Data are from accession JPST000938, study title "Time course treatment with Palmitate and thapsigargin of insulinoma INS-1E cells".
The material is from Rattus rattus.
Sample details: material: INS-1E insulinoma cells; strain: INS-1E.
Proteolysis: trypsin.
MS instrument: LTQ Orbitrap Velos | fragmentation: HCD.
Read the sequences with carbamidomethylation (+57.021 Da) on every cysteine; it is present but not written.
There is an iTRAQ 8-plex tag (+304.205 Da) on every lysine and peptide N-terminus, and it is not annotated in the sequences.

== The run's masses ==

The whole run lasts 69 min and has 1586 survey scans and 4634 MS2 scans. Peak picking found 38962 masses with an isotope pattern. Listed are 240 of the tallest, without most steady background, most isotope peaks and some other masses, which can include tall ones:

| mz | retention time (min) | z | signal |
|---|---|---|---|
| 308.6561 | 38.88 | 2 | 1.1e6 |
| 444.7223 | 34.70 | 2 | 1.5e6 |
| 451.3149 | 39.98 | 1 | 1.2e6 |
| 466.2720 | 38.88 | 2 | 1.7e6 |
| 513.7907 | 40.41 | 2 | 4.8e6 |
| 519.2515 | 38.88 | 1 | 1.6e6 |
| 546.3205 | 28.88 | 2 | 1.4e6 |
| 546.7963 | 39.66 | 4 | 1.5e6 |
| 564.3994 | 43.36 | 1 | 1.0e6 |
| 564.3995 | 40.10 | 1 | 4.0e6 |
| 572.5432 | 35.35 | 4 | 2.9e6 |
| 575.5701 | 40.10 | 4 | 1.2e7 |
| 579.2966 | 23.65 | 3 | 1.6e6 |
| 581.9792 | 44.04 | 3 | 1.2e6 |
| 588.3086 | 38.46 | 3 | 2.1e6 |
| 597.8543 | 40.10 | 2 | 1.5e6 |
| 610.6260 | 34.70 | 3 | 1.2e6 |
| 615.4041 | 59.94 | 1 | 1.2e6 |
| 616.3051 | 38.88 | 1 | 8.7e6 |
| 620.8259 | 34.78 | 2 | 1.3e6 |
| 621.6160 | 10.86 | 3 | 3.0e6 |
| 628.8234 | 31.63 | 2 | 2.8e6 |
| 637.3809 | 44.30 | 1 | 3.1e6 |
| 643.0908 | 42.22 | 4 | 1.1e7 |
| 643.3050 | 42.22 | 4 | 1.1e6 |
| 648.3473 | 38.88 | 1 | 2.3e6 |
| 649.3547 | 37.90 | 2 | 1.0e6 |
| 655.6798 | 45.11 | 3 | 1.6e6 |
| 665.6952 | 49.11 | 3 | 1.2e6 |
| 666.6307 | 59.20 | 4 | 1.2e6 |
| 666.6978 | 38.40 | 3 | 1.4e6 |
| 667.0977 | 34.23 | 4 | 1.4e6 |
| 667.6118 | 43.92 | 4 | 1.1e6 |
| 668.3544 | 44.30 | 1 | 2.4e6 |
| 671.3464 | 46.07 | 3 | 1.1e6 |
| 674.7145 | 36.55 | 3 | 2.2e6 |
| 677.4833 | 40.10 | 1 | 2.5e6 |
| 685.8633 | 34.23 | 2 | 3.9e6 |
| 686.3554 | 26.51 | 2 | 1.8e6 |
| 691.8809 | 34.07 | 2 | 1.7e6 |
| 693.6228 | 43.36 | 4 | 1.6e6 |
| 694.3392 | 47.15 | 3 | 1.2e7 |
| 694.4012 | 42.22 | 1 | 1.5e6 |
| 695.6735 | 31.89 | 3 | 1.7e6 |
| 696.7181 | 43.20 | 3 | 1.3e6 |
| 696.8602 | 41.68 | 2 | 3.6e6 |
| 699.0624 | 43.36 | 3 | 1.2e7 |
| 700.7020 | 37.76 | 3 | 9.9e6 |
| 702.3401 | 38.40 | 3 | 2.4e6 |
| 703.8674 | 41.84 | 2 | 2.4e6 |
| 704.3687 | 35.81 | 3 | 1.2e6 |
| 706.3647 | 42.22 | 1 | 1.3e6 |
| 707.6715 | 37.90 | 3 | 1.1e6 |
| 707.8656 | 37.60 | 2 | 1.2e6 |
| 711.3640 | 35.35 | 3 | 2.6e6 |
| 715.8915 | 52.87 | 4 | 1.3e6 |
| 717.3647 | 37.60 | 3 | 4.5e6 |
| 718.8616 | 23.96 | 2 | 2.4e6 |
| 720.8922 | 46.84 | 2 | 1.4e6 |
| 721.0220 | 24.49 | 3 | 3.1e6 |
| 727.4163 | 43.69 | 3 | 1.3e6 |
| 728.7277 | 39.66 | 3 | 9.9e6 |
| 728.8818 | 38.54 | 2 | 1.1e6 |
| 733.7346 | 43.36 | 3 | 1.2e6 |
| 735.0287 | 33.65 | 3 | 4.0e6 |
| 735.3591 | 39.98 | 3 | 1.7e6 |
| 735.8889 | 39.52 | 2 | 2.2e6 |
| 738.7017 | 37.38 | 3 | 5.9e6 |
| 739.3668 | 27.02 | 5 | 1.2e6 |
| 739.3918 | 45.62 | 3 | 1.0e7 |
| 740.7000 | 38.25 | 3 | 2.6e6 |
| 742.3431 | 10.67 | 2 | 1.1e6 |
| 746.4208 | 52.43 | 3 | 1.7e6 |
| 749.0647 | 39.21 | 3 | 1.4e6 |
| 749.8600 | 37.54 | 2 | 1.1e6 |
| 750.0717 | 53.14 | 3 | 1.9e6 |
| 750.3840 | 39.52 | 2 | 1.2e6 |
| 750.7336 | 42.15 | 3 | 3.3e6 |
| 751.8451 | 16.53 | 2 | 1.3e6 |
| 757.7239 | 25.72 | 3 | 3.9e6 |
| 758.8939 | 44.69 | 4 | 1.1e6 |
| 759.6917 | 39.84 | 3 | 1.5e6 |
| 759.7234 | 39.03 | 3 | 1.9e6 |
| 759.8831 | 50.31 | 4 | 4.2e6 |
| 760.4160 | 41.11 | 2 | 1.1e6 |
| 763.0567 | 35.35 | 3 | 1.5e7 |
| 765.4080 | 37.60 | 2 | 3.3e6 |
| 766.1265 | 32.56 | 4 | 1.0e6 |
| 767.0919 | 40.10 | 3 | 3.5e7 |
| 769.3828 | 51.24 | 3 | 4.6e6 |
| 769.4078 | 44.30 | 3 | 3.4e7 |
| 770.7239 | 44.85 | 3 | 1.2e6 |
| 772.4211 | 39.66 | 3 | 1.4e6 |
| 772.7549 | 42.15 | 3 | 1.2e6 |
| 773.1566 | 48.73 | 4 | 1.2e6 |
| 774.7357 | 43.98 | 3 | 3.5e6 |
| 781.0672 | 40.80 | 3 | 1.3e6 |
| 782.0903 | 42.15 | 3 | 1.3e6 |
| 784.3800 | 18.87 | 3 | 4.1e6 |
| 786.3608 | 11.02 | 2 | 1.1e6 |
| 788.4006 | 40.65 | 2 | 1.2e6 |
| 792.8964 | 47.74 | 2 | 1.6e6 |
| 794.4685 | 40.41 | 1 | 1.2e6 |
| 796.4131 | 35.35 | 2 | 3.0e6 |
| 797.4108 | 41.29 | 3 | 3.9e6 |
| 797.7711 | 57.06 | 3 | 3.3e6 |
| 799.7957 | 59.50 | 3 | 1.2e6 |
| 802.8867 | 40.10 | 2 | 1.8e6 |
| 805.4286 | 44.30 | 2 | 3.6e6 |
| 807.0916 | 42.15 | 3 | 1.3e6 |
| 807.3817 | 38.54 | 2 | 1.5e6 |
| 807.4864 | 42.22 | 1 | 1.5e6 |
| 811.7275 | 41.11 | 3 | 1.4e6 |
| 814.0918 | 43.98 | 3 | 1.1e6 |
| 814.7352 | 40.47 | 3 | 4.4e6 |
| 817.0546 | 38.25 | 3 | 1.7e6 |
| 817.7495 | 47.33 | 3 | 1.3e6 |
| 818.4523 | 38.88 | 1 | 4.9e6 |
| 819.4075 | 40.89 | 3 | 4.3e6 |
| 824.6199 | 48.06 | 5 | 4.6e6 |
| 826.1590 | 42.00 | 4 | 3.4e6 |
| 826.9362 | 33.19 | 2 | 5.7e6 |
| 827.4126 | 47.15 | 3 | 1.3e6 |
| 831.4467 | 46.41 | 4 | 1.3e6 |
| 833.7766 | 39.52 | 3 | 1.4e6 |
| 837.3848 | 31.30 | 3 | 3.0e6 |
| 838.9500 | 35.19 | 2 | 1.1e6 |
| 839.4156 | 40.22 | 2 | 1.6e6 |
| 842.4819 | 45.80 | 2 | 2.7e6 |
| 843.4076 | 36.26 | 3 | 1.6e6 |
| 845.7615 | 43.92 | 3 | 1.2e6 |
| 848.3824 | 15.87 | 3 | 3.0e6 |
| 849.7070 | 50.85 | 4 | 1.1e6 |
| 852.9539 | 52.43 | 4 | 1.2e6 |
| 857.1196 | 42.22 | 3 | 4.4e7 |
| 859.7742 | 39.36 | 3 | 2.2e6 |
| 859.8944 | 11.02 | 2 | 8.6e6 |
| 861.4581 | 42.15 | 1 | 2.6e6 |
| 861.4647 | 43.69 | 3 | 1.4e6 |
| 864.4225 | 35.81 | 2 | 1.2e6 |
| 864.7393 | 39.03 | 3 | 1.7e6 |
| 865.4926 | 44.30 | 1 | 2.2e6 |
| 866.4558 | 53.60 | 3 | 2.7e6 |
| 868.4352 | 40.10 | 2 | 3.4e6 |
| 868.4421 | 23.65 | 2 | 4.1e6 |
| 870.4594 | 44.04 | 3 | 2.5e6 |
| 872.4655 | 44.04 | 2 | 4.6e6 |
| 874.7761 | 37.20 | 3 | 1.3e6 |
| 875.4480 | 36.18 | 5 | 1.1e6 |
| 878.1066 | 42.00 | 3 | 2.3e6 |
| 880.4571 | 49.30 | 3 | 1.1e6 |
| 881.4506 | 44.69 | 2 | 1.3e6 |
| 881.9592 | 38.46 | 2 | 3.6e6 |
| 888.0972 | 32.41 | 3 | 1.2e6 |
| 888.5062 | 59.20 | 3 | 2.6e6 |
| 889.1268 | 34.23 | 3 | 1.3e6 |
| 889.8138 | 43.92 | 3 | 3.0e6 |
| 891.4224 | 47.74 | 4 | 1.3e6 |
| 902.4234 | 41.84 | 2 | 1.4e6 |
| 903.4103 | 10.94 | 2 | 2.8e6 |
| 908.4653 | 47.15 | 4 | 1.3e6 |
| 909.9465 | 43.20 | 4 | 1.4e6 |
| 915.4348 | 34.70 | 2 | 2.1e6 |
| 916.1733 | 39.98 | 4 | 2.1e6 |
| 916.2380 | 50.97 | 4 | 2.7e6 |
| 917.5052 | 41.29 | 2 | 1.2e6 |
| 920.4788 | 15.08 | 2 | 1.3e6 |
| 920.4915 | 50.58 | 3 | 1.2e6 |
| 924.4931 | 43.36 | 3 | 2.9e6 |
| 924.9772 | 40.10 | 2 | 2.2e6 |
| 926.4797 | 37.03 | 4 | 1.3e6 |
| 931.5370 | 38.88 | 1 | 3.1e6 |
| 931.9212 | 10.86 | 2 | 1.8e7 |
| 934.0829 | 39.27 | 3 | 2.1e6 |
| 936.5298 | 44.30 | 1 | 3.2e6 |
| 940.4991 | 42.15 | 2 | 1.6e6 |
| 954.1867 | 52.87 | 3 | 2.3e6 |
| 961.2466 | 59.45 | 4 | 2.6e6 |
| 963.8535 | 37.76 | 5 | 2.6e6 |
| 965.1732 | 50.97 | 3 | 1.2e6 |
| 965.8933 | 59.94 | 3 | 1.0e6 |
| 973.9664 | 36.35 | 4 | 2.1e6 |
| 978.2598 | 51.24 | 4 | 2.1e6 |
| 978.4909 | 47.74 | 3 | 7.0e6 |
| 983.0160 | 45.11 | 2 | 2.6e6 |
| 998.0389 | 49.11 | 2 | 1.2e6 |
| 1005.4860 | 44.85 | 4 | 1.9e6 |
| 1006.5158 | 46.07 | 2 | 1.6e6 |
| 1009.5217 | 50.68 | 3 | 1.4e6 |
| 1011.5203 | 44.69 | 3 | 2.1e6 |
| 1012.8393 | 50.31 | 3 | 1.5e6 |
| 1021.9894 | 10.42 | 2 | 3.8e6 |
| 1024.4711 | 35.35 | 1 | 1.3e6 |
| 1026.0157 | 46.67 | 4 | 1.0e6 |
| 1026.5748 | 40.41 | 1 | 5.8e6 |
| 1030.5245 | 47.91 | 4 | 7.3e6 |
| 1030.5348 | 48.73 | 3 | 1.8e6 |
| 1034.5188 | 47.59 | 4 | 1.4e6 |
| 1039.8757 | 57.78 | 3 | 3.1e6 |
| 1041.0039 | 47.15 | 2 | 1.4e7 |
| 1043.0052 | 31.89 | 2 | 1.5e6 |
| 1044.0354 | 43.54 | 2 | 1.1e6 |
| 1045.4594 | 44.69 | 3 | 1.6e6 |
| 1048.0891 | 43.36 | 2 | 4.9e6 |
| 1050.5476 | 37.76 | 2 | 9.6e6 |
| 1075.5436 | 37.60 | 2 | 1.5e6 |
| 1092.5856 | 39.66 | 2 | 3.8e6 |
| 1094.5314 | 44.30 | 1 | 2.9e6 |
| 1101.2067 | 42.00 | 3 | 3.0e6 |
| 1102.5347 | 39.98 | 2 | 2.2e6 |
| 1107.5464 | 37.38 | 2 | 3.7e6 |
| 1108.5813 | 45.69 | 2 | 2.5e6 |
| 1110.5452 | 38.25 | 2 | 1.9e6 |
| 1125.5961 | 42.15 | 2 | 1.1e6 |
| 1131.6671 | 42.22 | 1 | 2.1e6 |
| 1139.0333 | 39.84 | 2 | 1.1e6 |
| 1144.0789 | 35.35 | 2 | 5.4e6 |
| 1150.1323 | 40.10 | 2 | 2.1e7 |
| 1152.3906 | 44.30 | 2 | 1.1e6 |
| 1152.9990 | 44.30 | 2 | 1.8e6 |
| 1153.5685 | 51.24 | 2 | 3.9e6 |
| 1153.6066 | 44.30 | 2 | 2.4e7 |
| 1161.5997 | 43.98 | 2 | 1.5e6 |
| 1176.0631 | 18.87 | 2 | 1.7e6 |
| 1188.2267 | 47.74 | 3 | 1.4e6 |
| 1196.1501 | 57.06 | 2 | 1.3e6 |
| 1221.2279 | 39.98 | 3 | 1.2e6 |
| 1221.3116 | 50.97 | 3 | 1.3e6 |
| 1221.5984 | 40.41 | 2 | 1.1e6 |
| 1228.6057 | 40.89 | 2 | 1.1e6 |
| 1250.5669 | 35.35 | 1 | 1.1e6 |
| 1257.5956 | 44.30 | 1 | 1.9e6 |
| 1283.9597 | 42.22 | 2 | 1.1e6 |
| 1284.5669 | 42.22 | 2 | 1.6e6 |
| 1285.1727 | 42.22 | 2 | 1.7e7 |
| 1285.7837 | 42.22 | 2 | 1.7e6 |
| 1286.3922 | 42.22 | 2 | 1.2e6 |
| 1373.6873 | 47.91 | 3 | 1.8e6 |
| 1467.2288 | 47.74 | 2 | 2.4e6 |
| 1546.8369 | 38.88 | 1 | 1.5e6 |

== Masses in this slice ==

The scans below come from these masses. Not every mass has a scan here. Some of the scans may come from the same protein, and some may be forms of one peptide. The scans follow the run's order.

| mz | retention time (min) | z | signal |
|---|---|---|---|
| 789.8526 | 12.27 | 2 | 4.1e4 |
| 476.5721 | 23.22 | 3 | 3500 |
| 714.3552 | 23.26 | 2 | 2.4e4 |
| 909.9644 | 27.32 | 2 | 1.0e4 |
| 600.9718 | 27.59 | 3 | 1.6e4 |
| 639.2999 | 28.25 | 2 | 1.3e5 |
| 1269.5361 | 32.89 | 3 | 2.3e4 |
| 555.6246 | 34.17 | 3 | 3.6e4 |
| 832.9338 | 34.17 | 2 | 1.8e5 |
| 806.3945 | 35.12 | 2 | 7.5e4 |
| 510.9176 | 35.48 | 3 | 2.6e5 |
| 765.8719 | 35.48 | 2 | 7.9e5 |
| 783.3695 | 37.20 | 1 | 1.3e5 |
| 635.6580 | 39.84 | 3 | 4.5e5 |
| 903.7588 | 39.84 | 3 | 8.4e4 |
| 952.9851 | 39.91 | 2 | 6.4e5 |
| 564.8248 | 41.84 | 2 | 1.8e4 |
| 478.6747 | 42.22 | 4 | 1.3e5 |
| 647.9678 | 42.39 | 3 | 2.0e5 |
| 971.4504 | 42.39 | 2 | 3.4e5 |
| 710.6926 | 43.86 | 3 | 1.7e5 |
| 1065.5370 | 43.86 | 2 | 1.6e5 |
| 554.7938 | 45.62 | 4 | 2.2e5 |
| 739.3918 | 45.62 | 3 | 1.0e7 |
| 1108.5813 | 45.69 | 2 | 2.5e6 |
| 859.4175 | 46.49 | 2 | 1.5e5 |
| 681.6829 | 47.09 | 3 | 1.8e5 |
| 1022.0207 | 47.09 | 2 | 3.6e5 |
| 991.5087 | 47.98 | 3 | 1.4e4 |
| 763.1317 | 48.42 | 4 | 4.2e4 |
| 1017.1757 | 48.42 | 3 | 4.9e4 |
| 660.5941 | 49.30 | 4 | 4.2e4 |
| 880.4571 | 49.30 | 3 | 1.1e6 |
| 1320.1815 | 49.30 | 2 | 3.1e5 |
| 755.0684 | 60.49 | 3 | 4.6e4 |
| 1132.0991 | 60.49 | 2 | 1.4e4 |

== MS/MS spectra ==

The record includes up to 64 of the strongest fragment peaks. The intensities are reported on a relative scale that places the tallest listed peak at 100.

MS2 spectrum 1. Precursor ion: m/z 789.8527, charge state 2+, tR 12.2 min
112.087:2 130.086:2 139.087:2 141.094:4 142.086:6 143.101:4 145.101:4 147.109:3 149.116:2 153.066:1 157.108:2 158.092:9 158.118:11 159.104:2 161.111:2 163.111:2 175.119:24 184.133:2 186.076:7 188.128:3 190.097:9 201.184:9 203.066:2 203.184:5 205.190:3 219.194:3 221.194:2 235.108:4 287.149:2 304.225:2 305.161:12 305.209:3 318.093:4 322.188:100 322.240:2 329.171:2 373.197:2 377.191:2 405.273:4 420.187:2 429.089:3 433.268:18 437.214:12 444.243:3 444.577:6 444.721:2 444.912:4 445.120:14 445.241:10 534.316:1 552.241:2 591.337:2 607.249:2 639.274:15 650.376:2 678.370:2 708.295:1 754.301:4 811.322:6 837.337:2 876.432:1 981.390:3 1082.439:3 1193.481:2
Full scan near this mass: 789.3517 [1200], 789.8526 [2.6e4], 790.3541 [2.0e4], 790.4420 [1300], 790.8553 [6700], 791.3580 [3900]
Top hit: QTGSM(+15.99)DSDDFR (99%)
Matched peaks:
- 112.087: Imm-R-NH3
- 157.108: y1-H2O
- 158.092: y1-NH3
- 175.119: y1
- 203.066: int. DS
- 305.161: y2-NH3
- 305.209: tag ion
- 318.093: int. DSD
- 322.188: y2
- 405.273: a1
- 420.187: y3-NH3
- 433.268: b1
- 437.214: y3
- 534.316: b2
- 552.241: y4
- 591.337: b3
- 639.274: y5
- 650.376: a4
- 678.370: b4
- 754.301: y6
- 837.337: y7-CH4SO
- 876.432: b6-CH4SO
- 981.390: y9-CH4SO
- 1082.439: y10-CH4SO

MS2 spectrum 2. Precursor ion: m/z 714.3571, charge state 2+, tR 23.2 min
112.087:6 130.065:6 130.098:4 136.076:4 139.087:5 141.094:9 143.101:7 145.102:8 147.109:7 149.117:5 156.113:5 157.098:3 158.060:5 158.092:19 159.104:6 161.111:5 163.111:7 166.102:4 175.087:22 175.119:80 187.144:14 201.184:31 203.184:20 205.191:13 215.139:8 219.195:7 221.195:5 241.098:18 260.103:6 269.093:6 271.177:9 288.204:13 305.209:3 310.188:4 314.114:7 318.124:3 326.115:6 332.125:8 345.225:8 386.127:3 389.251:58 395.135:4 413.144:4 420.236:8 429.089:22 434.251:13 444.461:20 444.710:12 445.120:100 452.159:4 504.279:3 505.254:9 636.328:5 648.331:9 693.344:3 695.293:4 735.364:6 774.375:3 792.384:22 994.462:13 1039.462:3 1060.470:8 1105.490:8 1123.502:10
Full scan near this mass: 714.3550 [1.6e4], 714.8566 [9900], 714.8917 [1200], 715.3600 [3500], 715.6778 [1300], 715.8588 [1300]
Top hit: EW(+15.99)GSGSDTLR (90%)
Matched peaks:
- 112.087: Imm-R-NH3
- 158.092: y1-NH3
- 175.119: y1
- 271.177: y2-NH3
- 288.204: y2
- 305.209: tag ion
- 389.251: y3
- 434.251: b1
- 504.279: y4
- 636.328: b2
- 648.331: y6
- 693.344: b3
- 735.364: y7
- 774.375: y8-H2O
- 792.384: y8
- 994.462: y9
- 1039.462: b7

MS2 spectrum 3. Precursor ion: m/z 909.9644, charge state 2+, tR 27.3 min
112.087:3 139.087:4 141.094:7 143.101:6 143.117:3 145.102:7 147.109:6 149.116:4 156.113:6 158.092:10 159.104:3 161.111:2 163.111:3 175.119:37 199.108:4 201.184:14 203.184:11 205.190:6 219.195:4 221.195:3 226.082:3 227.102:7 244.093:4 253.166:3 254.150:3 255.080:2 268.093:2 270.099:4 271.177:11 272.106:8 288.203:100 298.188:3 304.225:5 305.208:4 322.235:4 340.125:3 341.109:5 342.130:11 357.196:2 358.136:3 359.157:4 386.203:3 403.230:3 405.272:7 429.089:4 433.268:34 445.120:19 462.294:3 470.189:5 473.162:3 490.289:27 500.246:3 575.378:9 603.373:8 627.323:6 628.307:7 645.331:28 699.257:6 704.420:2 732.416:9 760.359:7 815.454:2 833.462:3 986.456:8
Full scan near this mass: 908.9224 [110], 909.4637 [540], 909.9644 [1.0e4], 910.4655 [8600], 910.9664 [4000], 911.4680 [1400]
Top hit: QGIETPEDQNDLR (90%)
Matched peaks:
- 112.087: Imm-R-NH3
- 158.092: y1-NH3
- 175.119: y1
- 199.108: int. TP
- 227.102: int. PE
- 244.093: int. DQ
- 271.177: y2-NH3
- 288.203: y2
- 305.208: tag ion
- 342.130: int. PED
- 358.136: int. DQN
- 386.203: y3-NH3
- 403.230: y3
- 405.272: a1
- 433.268: b1
- 462.294: a2
- 470.189: int. PEDQ
- 473.162: int. DQND
- 490.289: b2
- 500.246: y4-NH3
- 575.378: a3
- 603.373: b3
- 627.323: y5-H2O
- 628.307: y5-NH3
- 645.331: y5
- 699.257: int. PEDQND
- 704.420: a4
- 732.416: b4
- 760.359: y6
- 815.454: b5-H2O
- 833.462: b5
- 986.456: y8

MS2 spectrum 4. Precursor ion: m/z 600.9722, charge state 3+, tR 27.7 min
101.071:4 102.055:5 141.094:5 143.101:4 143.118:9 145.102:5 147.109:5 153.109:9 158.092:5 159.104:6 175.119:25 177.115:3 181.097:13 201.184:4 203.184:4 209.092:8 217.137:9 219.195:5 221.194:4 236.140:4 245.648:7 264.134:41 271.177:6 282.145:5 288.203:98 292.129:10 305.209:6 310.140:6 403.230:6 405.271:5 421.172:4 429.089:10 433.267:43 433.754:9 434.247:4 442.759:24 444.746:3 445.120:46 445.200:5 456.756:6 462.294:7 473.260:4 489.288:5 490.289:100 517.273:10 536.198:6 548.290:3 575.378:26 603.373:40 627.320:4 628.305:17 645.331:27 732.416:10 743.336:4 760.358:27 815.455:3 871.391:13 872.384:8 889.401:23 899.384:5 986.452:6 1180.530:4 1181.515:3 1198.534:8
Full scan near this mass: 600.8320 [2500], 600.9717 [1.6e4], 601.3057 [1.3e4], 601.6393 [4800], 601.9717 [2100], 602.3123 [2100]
Compared with scan 3, this peptide measures about 18.02 Da lighter. Shared peaks include scan 3's b3, b4, y1, y2, y3, y5, y6 and y8. Shifted by that mass: that scan's b5 to 815.455.
Top hit: QGIET(-18.01)PEDQNDLR (90%)
Matched peaks:
- 101.071: Imm-Q
- 102.055: Imm-E
- 158.092: y1-NH3
- 175.119: y1
- 181.097: int. T(-18.01)P
- 271.177: y2-NH3
- 288.203: y2
- 292.129: int. ET(-18.01)P-H2O
- 305.209: tag ion
- 310.140: int. ET(-18.01)P
- 403.230: y3
- 405.271: a1
- 433.267: b1
- 445.200: y7 2+
- 462.294: a2
- 490.289: b2
- 517.273: y4
- 575.378: a3
- 603.373: b3
- 627.320: y5-H2O
- 628.305: y5-NH3
- 645.331: y5
- 732.416: b4
- 743.336: y6-NH3
- 760.358: y6
- 815.455: b5
- 871.391: y7-H2O
- 872.384: y7-H2O M+1
- 889.401: y7
- 986.452: y8
- 1180.530: y10-H2O
- 1181.515: y10-NH3
- 1198.534: y10

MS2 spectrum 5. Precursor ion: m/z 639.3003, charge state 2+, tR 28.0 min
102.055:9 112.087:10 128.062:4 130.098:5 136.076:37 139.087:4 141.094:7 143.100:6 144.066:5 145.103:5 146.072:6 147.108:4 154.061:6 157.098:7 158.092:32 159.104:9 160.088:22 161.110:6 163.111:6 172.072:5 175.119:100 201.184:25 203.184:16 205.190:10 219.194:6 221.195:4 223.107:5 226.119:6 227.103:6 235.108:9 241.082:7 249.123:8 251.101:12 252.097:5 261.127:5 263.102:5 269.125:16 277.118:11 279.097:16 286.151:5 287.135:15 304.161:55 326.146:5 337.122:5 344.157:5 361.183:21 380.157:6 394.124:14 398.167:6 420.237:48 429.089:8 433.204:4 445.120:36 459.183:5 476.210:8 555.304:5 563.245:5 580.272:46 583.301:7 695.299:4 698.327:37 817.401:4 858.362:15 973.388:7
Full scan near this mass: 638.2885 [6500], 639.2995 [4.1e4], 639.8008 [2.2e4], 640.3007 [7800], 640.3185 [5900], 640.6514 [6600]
Top hit: DYDFEER (99%)
Matched peaks:
- 102.055: Imm-E
- 112.087: Imm-R-NH3
- 136.076: Imm-Y
- 158.092: y1-NH3
- 175.119: y1
- 235.108: int. DF-CO
- 249.123: int. FE-CO
- 251.101: int. YD-CO
- 263.102: int. DF
- 277.118: int. FE
- 279.097: int. YD
- 286.151: y2-H2O
- 287.135: y2-NH3
- 304.161: y2
- 420.237: b1
- 433.204: y3
- 555.304: a2
- 563.245: y4-NH3
- 580.272: y4
- 583.301: b2
- 695.299: y5
- 698.327: b3
- 858.362: y6

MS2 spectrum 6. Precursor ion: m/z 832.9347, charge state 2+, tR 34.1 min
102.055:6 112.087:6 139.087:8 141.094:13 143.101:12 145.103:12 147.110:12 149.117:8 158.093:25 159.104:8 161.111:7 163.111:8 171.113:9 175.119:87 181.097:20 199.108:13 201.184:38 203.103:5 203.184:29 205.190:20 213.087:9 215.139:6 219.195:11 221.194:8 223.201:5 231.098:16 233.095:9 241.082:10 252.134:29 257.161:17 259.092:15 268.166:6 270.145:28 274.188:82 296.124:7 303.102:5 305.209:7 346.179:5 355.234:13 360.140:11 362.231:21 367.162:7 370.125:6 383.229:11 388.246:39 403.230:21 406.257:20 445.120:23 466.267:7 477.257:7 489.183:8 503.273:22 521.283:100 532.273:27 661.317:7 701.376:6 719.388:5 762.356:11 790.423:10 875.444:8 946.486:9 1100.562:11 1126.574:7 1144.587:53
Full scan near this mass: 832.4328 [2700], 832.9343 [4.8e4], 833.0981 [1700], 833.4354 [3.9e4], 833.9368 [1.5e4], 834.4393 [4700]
Top hit: TDPTALTEEEVR (99%)
Matched peaks:
- 102.055: Imm-E
- 112.087: Imm-R-NH3
- 158.093: y1-NH3
- 171.113: int. PT-CO
- 175.119: y1
- 181.097: int. PT-H2O
- 199.108: int. PT
- 203.103: int. TE-CO
- 213.087: int. DP
- 215.139: int. LT
- 231.098: int. TE
- 241.082: int. EE-H2O
- 252.134: int. PTA-H2O
- 257.161: y2-NH3
- 259.092: int. EE
- 270.145: int. PTA
- 274.188: y2
- 305.209: tag ion
- 360.140: int. TEE
- 383.229: int. PTAL
- 403.230: y3
- 406.257: b1
- 489.183: int. TEEE
- 503.273: b2-H2O
- 521.283: b2
- 532.273: y4
- 661.317: y5
- 701.376: b4-H2O
- 719.388: b4
- 762.356: y6
- 790.423: b5
- 875.444: y7
- 946.486: y8
- 1126.574: y10-H2O
- 1144.587: y10

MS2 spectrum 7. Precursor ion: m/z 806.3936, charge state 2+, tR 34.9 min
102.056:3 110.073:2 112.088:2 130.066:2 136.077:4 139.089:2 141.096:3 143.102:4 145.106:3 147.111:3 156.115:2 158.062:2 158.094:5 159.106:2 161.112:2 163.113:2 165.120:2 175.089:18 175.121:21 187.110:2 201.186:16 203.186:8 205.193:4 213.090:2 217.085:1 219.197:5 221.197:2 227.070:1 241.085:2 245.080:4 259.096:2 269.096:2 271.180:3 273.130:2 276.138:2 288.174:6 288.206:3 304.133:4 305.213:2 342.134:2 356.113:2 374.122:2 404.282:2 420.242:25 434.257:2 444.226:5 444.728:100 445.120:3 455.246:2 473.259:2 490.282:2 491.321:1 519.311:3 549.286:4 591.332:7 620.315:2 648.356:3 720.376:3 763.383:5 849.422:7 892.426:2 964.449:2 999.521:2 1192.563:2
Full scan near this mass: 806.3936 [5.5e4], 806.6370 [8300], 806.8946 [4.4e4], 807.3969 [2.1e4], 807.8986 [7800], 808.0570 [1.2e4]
Top hit: DVEDEETW(+15.99)IR (90%)
Matched peaks:
- 102.056: Imm-E
- 112.088: Imm-R-NH3
- 158.094: y1-NH3
- 175.121: y1
- 271.180: y2-NH3
- 288.206: y2
- 305.213: tag ion
- 356.113: int. EDE-H2O
- 374.122: int. EDE
- 420.242: b1
- 473.259: y3-NH3
- 490.282: y3
- 491.321: a2
- 519.311: b2
- 591.332: y4
- 648.356: b3
- 720.376: y5
- 763.383: b4
- 849.422: y6
- 892.426: b5
- 964.449: y7
- 1192.563: y9

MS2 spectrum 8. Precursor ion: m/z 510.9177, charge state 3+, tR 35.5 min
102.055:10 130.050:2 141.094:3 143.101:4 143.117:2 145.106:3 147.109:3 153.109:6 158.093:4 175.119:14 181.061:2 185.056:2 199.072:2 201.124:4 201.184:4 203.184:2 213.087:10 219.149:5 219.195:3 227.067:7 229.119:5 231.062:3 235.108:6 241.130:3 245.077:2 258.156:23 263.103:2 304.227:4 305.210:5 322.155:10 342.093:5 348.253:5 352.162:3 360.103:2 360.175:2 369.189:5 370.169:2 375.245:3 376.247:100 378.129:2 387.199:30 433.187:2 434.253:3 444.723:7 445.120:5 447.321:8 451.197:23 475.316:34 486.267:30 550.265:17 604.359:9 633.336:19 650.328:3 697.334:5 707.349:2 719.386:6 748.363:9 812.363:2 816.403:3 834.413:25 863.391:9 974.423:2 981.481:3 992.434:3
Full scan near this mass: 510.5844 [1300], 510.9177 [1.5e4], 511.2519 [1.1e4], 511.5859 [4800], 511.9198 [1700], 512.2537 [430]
Top hit: AVEDDFVEM(+15.99)R (99%)
Matched peaks:
- 102.055: Imm-E
- 158.093: y1-NH3
- 175.119: y1
- 201.124: int. VE-CO
- 227.067: int. ED-H2O
- 229.119: int. VE
- 231.062: int. DD
- 235.108: int. DF-CO
- 245.077: int. ED
- 258.156: y2-CH4SO
- 263.103: int. DF
- 305.210: tag ion
- 322.155: y2
- 342.093: int. EDD-H2O
- 348.253: a1
- 360.103: int. EDD
- 376.247: b1
- 378.129: int. DDF
- 387.199: y3-CH4SO
- 433.187: y3-H2O
- 447.321: a2
- 451.197: y3
- 475.316: b2
- 486.267: y4-CH4SO
- 550.265: y4
- 604.359: b3
- 633.336: y5-CH4SO
- 697.334: y5
- 719.386: b4
- 748.363: y6-CH4SO
- 812.363: y6
- 816.403: b5-H2O
- 834.413: b5
- 863.391: y7-CH4SO
- 981.481: b6
- 992.434: y8-CH4SO

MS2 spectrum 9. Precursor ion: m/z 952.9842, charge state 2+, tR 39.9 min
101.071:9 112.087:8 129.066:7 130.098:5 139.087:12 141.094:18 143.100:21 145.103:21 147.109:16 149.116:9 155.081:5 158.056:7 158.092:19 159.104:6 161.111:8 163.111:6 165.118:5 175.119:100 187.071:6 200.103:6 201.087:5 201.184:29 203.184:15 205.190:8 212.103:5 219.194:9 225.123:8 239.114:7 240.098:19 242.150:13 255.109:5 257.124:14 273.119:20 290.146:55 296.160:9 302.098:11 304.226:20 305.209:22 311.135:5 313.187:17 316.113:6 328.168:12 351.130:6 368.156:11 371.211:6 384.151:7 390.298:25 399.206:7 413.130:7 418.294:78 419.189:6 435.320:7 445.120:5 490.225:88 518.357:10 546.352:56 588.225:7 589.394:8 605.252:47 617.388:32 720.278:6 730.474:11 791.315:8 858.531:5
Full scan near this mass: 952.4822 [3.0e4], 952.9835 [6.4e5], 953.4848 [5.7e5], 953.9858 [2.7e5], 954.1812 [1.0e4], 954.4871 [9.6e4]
Top hit: IQALQQQADDAEDR (99%)
Matched peaks:
- 101.071: Imm-Q
- 112.087: Imm-R-NH3
- 158.092: y1-NH3
- 175.119: y1
- 187.071: int. AD
- 200.103: int. QA
- 201.087: int. AE
- 242.150: int. LQ
- 257.124: int. QQ
- 273.119: y2-NH3
- 290.146: y2
- 302.098: int. ADD
- 305.209: tag ion
- 313.187: int. QAL
- 316.113: int. DAE
- 390.298: a1
- 418.294: b1
- 419.189: y3
- 490.225: y4
- 518.357: a2
- 546.352: b2
- 588.225: y5-NH3
- 589.394: a3
- 605.252: y5
- 617.388: b3
- 720.278: y6
- 730.474: b4
- 791.315: y7
- 858.531: b5

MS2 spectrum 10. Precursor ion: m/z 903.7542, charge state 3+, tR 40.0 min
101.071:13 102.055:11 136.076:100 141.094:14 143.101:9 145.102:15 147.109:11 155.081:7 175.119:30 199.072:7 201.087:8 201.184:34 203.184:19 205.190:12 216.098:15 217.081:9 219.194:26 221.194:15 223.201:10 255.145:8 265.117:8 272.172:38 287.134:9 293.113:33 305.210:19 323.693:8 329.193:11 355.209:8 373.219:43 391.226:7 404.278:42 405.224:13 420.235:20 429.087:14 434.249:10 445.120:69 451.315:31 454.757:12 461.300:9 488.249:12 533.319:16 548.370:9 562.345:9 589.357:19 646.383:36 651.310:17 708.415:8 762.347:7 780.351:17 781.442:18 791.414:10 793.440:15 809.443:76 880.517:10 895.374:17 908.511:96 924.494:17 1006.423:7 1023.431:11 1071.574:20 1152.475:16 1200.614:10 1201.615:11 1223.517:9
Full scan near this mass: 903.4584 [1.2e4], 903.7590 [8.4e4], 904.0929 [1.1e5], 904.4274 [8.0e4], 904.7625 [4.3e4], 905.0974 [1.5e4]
Top hit: VGQGYVYEASQAEQDEYDTPR (99%)
Matched peaks:
- 101.071: Imm-Q
- 102.055: Imm-E
- 136.076: Imm-Y
- 175.119: y1
- 199.072: int. DT-H2O
- 201.087: int. EA
- 216.098: int. SQ
- 217.081: int. DT
- 255.145: y2-NH3
- 265.117: int. YE-CO
- 272.172: y2
- 287.134: int. ASQ
- 293.113: int. YE
- 305.210: tag ion
- 355.209: y3-H2O
- 373.219: y3
- 404.278: b1
- 461.300: b2
- 488.249: y4
- 589.357: b3
- 646.383: b4
- 651.310: y5
- 762.347: y6-H2O
- 780.351: y6
- 781.442: a5
- 809.443: b5
- 880.517: a6
- 895.374: y7
- 908.511: b6
- 1006.423: y8-NH3
- 1023.431: y8
- 1071.574: b7
- 1152.475: y9
- 1200.614: b8
- 1201.615: b8 M+1
- 1223.517: y10

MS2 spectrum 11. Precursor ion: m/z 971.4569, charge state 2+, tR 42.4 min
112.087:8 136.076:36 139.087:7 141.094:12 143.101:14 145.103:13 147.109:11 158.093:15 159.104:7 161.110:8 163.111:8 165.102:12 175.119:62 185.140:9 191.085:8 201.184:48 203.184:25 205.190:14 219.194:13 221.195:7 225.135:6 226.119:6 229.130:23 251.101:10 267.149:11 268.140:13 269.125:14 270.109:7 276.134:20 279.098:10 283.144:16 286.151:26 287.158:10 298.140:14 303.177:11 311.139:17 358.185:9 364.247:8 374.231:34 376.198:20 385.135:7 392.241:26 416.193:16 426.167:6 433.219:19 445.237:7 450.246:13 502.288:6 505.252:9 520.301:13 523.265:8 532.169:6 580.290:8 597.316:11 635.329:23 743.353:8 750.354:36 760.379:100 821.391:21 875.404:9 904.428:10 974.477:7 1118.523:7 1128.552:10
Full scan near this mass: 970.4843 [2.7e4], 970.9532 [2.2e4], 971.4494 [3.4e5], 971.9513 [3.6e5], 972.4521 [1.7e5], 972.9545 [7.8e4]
Top hit: SQDDAM(+15.99)VDYFFQR (90%)
Matched peaks:
- 112.087: Imm-R-NH3
- 136.076: Imm-Y
- 158.093: y1-NH3
- 175.119: y1
- 251.101: int. DY-CO
- 276.134: int. FQ
- 279.098: int. DY
- 283.144: int. YF-CO
- 286.151: y2-NH3
- 287.158: y2-NH3 M+1
- 303.177: y2
- 311.139: int. YF
- 364.247: a1
- 392.241: b1
- 426.167: int. DYF
- 433.219: y3-NH3
- 450.246: y3
- 502.288: b2-H2O
- 520.301: b2
- 580.290: y4-NH3
- 597.316: y4
- 635.329: b3
- 743.353: y5-NH3
- 750.354: b4
- 760.379: y5
- 821.391: b5
- 875.404: y6
- 904.428: b6-CH4SO
- 974.477: y7
- 1118.523: b8-CH4SO
- 1128.552: y9-CH4SO

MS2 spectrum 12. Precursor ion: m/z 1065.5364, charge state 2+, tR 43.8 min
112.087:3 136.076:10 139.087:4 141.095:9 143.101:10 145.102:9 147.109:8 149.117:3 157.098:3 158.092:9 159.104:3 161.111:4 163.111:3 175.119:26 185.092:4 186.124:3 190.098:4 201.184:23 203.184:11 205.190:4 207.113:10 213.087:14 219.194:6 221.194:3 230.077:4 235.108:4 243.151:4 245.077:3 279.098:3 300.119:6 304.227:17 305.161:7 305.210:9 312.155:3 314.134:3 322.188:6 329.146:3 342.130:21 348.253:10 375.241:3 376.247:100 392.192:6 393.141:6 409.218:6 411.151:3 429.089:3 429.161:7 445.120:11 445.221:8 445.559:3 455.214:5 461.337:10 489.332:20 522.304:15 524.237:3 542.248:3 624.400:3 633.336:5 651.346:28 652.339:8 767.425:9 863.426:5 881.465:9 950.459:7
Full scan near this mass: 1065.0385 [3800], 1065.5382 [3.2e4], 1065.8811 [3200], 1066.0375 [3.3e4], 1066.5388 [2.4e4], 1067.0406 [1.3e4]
Top hit: ALYDNVAESPDELSFR (99%)
Matched peaks:
- 112.087: Imm-R-NH3
- 136.076: Imm-Y
- 157.098: int. SP-CO
- 158.092: y1-NH3
- 175.119: y1
- 185.092: int. SP
- 207.113: int. SF-CO
- 213.087: int. PD
- 230.077: int. DN
- 235.108: int. SF
- 245.077: int. DE
- 279.098: int. YD
- 300.119: int. SPD
- 305.161: y2-NH3
- 305.210: tag ion
- 314.134: int. ESP
- 322.188: y2
- 329.146: int. DNV
- 342.130: int. PDE
- 348.253: a1
- 376.247: b1
- 392.192: y3-NH3
- 393.141: int. YDN
- 409.218: y3
- 429.161: int. ESPD
- 455.214: int. PDEL
- 461.337: a2
- 489.332: b2
- 522.304: y4
- 542.248: int. PDELS
- 624.400: a3
- 633.336: y5-H2O
- 651.346: y5
- 652.339: y5 M+1
- 767.425: b4
- 863.426: y7
- 881.465: b5
- 950.459: y8

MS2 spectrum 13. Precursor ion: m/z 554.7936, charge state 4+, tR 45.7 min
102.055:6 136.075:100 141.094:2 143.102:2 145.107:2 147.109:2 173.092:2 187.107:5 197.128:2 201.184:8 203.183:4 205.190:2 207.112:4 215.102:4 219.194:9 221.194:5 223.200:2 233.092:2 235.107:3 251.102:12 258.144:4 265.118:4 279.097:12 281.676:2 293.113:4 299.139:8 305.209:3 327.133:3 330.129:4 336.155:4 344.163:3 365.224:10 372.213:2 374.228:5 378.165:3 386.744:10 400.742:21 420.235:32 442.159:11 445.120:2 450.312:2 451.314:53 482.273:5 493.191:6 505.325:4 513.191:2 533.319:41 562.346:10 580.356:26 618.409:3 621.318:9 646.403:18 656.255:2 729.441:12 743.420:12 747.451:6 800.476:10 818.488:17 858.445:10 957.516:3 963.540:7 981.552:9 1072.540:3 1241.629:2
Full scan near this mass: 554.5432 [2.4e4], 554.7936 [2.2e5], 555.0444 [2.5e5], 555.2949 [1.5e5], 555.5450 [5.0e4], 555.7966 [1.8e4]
Top hit: DLLTAYYDVDYEK (99%)
Matched peaks:
- 102.055: Imm-E
- 136.075: Imm-Y
- 173.092: int. TA
- 187.107: int. DV-CO
- 207.112: int. AY-CO
- 215.102: int. DV
- 235.107: int. AY
- 251.102: int. YD-CO
- 265.118: int. YE-CO
- 279.097: int. YD
- 281.676: y2-H2O 2+
- 293.113: int. YE
- 299.139: int. YY-CO
- 305.209: tag ion
- 327.133: int. YY
- 330.129: int. DVD
- 336.155: int. TAY
- 372.213: y3 2+
- 378.165: int. YDV
- 420.235: b1
- 442.159: int. YYD
- 451.314: y1
- 493.191: int. YDVD
- 505.325: a2
- 513.191: int. AYYD
- 533.319: b2
- 562.346: y2-H2O
- 580.356: y2
- 618.409: a3
- 646.403: b3
- 729.441: b4-H2O
- 743.420: y3
- 747.451: b4
- 800.476: b5-H2O
- 818.488: b5
- 858.445: y4
- 957.516: y5
- 963.540: b6-H2O
- 981.552: b6
- 1072.540: y6
- 1241.629: b8-H2O

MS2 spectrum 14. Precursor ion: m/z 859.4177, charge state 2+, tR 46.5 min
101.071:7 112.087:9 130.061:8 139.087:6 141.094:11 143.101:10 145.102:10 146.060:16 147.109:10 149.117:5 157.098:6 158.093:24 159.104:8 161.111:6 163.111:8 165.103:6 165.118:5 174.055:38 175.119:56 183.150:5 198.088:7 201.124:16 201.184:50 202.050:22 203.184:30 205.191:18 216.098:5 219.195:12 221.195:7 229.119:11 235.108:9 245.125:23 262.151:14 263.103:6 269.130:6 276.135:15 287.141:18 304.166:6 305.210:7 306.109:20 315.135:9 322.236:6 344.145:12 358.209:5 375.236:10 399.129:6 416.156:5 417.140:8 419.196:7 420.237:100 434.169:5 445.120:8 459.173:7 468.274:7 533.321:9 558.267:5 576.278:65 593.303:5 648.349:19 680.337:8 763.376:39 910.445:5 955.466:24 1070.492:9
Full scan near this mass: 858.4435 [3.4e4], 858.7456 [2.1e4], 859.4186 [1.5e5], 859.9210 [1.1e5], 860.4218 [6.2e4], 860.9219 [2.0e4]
Top hit: DLDDFQSW(+31.99)LSR (90%)
Matched peaks:
- 101.071: Imm-Q
- 112.087: Imm-R-NH3
- 158.093: y1-NH3
- 175.119: y1
- 198.088: int. QS-H2O
- 201.124: int. LS
- 216.098: int. QS
- 229.119: int. LD
- 235.108: int. DF-CO
- 245.125: y2-NH3
- 262.151: y2
- 263.103: int. DF
- 276.135: int. FQ
- 305.210: tag ion
- 306.109: int. SW(+31.99)
- 344.145: int. LDD
- 358.209: y3-NH3
- 375.236: y3
- 416.156: int. QSW(+31.99)-H2O
- 419.196: int. SW(+31.99)L
- 420.237: b1
- 434.169: int. QSW(+31.99)
- 533.321: b2
- 576.278: y4-NH3
- 593.303: y4
- 648.349: b3
- 680.337: y5
- 763.376: b4
- 910.445: b5
- 955.466: y7
- 1070.492: y8

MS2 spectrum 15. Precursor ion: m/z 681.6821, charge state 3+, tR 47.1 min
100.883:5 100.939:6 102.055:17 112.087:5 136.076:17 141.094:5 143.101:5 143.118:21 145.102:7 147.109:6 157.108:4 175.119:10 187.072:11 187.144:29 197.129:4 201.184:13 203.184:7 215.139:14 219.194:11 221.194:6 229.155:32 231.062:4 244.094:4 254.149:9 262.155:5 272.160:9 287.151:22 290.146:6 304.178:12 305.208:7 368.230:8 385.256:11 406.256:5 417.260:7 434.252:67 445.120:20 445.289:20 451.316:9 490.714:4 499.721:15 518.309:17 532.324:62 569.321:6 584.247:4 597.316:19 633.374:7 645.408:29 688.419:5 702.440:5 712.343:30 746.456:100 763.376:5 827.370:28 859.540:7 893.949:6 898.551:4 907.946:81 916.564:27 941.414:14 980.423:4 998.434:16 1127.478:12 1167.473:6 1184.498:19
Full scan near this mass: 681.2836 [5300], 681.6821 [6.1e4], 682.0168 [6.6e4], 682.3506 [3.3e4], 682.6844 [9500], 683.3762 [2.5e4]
Top hit: EYDDNGEGITIFRPL (99%)
Matched peaks:
- 102.055: Imm-E
- 112.087: Imm-R-NH3
- 136.076: Imm-Y
- 187.072: int. GE
- 187.144: int. IT-CO
- 197.129: int. IT-H2O
- 215.139: int. IT
- 229.155: y2
- 231.062: int. DD
- 244.094: int. GEG
- 254.149: int. GIT-H2O
- 272.160: int. GIT
- 304.178: int. FR
- 305.208: tag ion
- 368.230: y3-NH3
- 385.256: y3
- 406.256: a1
- 417.260: int. IFR
- 434.252: b1
- 518.309: int. TIFR
- 532.324: y4
- 569.321: a2
- 597.316: b2
- 645.408: y5
- 712.343: b3
- 746.456: y6
- 827.370: b4
- 859.540: y7
- 898.551: y8-H2O
- 907.946: b13 2+
- 916.564: y8
- 941.414: b5
- 980.423: b6-H2O
- 998.434: b6
- 1127.478: b7
- 1167.473: b8-NH3
- 1184.498: b8

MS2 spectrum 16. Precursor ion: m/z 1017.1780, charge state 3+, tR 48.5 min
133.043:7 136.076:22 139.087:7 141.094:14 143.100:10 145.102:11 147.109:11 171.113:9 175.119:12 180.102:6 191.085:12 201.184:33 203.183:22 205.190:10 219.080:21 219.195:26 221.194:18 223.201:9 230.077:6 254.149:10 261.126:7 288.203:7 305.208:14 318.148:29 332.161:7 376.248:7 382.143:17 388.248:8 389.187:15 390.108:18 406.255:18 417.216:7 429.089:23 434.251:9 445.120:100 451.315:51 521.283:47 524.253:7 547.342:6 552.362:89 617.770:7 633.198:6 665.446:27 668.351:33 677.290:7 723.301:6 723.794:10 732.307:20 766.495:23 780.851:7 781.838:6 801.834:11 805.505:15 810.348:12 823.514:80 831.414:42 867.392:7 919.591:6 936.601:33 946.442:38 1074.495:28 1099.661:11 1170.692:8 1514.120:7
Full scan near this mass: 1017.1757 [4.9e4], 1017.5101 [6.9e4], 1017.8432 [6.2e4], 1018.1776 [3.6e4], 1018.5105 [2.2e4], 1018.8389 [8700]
Top hit: TDFYDQCNDVGLM(+15.99)AYLGTITK (99%)
Matched peaks:
- 133.043: Imm-C(cam)
- 136.076: Imm-Y
- 171.113: int. GL
- 191.085: int. M(+15.99)A-CO
- 219.080: int. M(+15.99)A
- 230.077: int. ND
- 261.126: int. LM(+15.99)
- 305.208: tag ion
- 318.148: int. GLM(+15.99)
- 332.161: int. LM(+15.99)A
- 382.143: int. M(+15.99)AY
- 389.187: int. GLM(+15.99)A
- 390.108: int. CND
- 406.255: b1
- 417.216: int. VGLM(+15.99)
- 451.315: y1
- 521.283: b2
- 552.362: y2
- 665.446: y3
- 668.351: b3
- 766.495: y4
- 805.505: y5-H2O
- 823.514: y5
- 831.414: b4
- 936.601: y6
- 946.442: b5
- 1074.495: b6
- 1099.661: y7
- 1170.692: y8

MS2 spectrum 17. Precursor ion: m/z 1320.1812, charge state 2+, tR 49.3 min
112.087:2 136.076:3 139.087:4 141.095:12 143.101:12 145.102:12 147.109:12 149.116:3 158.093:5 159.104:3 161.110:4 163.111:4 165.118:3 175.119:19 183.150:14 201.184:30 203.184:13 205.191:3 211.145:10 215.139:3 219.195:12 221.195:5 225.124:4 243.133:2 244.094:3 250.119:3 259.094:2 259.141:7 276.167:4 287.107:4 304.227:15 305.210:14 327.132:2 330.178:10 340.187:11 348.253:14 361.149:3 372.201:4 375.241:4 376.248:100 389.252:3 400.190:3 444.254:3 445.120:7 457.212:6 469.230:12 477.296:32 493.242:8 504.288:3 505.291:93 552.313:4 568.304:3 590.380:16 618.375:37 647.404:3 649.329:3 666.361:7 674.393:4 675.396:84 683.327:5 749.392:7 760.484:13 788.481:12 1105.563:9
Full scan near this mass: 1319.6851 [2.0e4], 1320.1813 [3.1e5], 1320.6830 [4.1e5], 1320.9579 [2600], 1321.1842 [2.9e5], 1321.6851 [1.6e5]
Top hit: AELGIPLEEVDLNEM(+15.99)NYLTR (99%)
Matched peaks:
- 112.087: Imm-R-NH3
- 136.076: Imm-Y
- 158.093: y1-NH3
- 175.119: y1
- 183.150: int. IP-CO
- 211.145: int. IP
- 215.139: int. LT
- 225.124: int. EL-H2O
- 243.133: int. EL
- 244.094: int. NE
- 259.094: int. EE
- 259.141: y2-NH3
- 276.167: y2
- 305.210: tag ion
- 340.187: int. PLE
- 348.253: a1
- 376.248: b1
- 389.252: y3
- 469.230: int. PLEE
- 477.296: a2
- 505.291: b2
- 552.313: y4
- 568.304: int. PLEEV
- 590.380: a3
- 618.375: b3
- 647.404: a4
- 649.329: y5-NH3
- 666.361: y5
- 675.396: b4
- 683.327: y11-H2O 2+
- 749.392: y6-CH4SO
- 760.484: a5
- 788.481: b5
- 1105.563: y9-CH4SO

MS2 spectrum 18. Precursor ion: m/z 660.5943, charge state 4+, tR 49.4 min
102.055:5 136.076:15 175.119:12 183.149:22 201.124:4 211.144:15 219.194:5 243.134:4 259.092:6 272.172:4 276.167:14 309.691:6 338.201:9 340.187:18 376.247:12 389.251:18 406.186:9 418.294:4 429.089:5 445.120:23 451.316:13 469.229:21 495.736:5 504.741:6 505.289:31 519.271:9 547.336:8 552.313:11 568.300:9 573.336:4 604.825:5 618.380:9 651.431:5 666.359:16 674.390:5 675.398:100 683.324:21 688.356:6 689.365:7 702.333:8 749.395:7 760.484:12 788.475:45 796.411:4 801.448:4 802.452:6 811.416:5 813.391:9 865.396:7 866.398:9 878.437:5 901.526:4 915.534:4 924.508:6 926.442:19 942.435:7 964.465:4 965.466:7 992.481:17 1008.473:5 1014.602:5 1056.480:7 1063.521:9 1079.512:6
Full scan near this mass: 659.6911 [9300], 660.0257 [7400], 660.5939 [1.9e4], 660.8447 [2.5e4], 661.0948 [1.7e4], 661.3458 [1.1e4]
The same neutral mass as scan 17, in a different charge state and at about the same time. Shared peaks include that scan's b3, b4, b5, y1, y2, y3, y4 and y5.
Top hit: AELGIPLEEVDLNEM(+15.99)NYLTR (99%)
Matched peaks:
- 102.055: Imm-E
- 136.076: Imm-Y
- 175.119: y1
- 183.149: int. IP-CO
- 211.144: int. IP
- 243.134: int. EL
- 259.092: int. EE
- 276.167: y2
- 340.187: int. PLE
- 376.247: b1
- 389.251: y3
- 469.229: int. PLEE
- 505.289: b2
- 552.313: y4
- 568.300: int. PLEEV
- 618.380: b3
- 666.359: y5
- 675.398: b4
- 683.324: y11-H2O 2+
- 749.395: y6-CH4SO
- 760.484: a5
- 788.475: b5
- 813.391: y6
- 878.437: y7-CH4SO
- 926.442: y15 2+
- 942.435: y7
- 992.481: y8-CH4SO
- 1056.480: y8

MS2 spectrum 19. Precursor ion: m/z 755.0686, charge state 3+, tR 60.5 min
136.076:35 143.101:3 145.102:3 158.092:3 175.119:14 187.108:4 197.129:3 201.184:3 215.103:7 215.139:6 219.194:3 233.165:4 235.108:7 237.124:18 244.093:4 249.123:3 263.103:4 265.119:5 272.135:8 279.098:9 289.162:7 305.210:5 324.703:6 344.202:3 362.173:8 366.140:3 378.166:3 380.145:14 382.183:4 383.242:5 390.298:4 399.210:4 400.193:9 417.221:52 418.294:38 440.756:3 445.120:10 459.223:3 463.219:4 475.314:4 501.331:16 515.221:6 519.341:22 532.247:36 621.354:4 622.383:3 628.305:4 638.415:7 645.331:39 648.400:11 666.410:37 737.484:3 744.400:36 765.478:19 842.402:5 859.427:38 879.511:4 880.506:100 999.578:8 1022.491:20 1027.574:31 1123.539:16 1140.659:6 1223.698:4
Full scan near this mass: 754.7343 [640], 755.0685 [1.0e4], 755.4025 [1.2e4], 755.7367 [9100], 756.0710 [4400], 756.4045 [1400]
Top hit: LTFVDFLTYDVLDQNR (99%)
Matched peaks:
- 136.076: Imm-Y
- 158.092: y1-NH3
- 175.119: y1
- 187.108: int. VD-CO
- 197.129: int. LT-H2O
- 215.103: int. VD
- 215.139: int. LT
- 235.108: int. DF-CO
- 237.124: int. TY-CO
- 244.093: int. DQ
- 249.123: int. TF
- 263.103: int. DF
- 265.119: int. TY
- 272.135: y2-NH3
- 279.098: int. YD
- 289.162: y2
- 305.210: tag ion
- 362.173: int. FVD
- 378.166: int. YDV
- 380.145: int. TYD
- 390.298: a1
- 399.210: y3-H2O
- 400.193: y3-NH3
- 417.221: y3
- 418.294: b1
- 463.219: int. TFVD
- 501.331: b2-H2O
- 515.221: y4-NH3
- 519.341: b2
- 532.247: y4
- 628.305: y5-NH3
- 638.415: a3
- 645.331: y5
- 648.400: b3-H2O
- 666.410: b3
- 737.484: a4
- 744.400: y6
- 765.478: b4
- 842.402: y7-NH3
- 859.427: y7
- 880.506: b5
- 999.578: a6
- 1022.491: y8
- 1027.574: b6
- 1123.539: y9
- 1140.659: b7
- 1223.698: b8-H2O

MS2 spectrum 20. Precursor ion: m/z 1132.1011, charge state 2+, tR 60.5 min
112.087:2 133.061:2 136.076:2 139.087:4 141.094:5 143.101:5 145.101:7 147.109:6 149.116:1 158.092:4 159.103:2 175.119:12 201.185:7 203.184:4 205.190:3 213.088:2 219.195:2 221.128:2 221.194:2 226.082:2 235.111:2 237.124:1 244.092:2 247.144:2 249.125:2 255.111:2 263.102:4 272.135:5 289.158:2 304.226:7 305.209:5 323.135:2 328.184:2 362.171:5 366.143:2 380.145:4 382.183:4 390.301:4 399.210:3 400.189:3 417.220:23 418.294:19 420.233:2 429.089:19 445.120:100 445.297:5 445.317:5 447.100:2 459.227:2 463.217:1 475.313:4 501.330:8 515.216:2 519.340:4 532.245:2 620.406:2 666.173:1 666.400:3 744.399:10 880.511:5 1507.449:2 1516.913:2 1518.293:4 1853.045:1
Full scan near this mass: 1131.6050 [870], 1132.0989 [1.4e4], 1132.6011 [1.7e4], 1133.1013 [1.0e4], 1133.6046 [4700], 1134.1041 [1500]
The same neutral mass as scan 19, at another charge and at about the same time. The peaks in common include that scan's b2, b3, b5, y1, y2, y3, y4 and y6.
Top hit: LTFVDFLTYDVLDQNR (99%)
Matched peaks:
- 112.087: Imm-R-NH3
- 136.076: Imm-Y
- 158.092: y1-NH3
- 175.119: y1
- 272.135: y2-NH3
- 289.158: y2
- 305.209: tag ion
- 328.184: int. DVL
- 362.171: int. FVD
- 380.145: int. TYD
- 390.301: a1
- 399.210: y3-H2O
- 400.189: y3-NH3
- 417.220: y3
- 418.294: b1
- 463.217: int. TFVD
- 501.330: b2-H2O
- 515.216: y4-NH3
- 519.340: b2
- 532.245: y4
- 666.400: b3
- 744.399: y6
- 880.511: b5

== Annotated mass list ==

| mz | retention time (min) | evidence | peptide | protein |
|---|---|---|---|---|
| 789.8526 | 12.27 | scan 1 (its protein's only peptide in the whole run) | QTGSM(+15.99)DSDDFR | Actn4 (rests on one peptide) |
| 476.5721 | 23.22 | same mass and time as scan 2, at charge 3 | EW(+15.99)GSGSDTLR | Atp2a2 |
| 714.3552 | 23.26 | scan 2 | EW(+15.99)GSGSDTLR | Atp2a2 |
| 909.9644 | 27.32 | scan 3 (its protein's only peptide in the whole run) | QGIETPEDQNDLR | Sf1 (rests on one peptide) |
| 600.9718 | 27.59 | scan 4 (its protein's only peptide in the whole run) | QGIET(-18.01)PEDQNDLR | Sf1 (rests on one peptide) |
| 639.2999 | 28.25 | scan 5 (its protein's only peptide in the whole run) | DYDFEER | Zmat2 (rests on one peptide) |
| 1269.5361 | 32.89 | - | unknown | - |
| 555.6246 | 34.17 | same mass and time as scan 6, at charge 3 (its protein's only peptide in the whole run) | TDPTALTEEEVR | Mthfd1l (rests on one peptide) |
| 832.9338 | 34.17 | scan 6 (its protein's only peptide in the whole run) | TDPTALTEEEVR | Mthfd1l (rests on one peptide) |
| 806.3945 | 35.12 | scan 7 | DVEDEETW(+15.99)IR | Sptan1 |
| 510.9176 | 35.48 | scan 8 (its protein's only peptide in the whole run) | AVEDDFVEM(+15.99)R | Mcmbp (rests on one peptide) |
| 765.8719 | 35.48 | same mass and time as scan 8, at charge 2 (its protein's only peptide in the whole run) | AVEDDFVEM(+15.99)R | Mcmbp (rests on one peptide) |
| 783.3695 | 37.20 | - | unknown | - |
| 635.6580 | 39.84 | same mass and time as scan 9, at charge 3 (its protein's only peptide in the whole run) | IQALQQQADDAEDR | Tpm4 (rests on one peptide) |
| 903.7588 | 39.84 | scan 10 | VGQGYVYEASQAEQDEYDTPR | Bcar1 |
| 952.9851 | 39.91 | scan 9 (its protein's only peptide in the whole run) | IQALQQQADDAEDR | Tpm4 (rests on one peptide) |
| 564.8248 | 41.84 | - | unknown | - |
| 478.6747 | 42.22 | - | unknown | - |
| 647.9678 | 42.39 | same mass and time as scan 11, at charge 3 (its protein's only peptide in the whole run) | SQDDAM(+15.99)VDYFFQR | Pum1 (rests on one peptide) |
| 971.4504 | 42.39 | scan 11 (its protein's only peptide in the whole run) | SQDDAM(+15.99)VDYFFQR | Pum1 (rests on one peptide) |
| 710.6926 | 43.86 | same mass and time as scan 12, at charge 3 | ALYDNVAESPDELSFR | Bcar1 |
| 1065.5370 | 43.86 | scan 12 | ALYDNVAESPDELSFR | Bcar1 |
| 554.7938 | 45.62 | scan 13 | DLLTAYYDVDYEK | Pdia3 |
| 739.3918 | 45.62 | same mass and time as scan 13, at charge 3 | DLLTAYYDVDYEK | Pdia3 |
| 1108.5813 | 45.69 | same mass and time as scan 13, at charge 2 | DLLTAYYDVDYEK | Pdia3 |
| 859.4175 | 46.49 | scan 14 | DLDDFQSW(+31.99)LSR | Sptbn1 |
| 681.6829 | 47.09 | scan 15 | EYDDNGEGITIFRPL | Pdia3 |
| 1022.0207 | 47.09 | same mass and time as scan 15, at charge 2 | EYDDNGEGITIFRPL | Pdia3 |
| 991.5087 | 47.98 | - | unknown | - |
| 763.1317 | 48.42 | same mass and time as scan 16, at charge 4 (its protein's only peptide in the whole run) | TDFYDQCNDVGLM(+15.99)AYLGTITK | Cops6 (rests on one peptide) |
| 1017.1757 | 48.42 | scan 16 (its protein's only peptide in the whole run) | TDFYDQCNDVGLM(+15.99)AYLGTITK | Cops6 (rests on one peptide) |
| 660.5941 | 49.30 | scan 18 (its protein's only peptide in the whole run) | AELGIPLEEVDLNEM(+15.99)NYLTR | Idi1 (rests on one peptide) |
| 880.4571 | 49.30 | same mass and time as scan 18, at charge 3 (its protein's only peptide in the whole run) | AELGIPLEEVDLNEM(+15.99)NYLTR | Idi1 (rests on one peptide) |
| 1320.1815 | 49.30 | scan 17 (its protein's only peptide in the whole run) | AELGIPLEEVDLNEM(+15.99)NYLTR | Idi1 (rests on one peptide) |
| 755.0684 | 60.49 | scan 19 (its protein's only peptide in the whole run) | LTFVDFLTYDVLDQNR | Gstm5 (rests on one peptide) |
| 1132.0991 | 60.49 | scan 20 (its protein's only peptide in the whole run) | LTFVDFLTYDVLDQNR | Gstm5 (rests on one peptide) |

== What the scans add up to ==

- Scans 10 and 12: 2 peptides of Breast cancer anti-estrogen resistance protein 1 (Bcar1, Q63767, Rattus norvegicus). These scans cover residues 104-119 and 316-336 of its 968 residues.
- Scans 13 and 15: 2 peptides of Protein disulfide-isomerase A3 (Pdia3, P11598, Rattus norvegicus). These scans cover residues 195-209 and 259-271 of its 505 residues.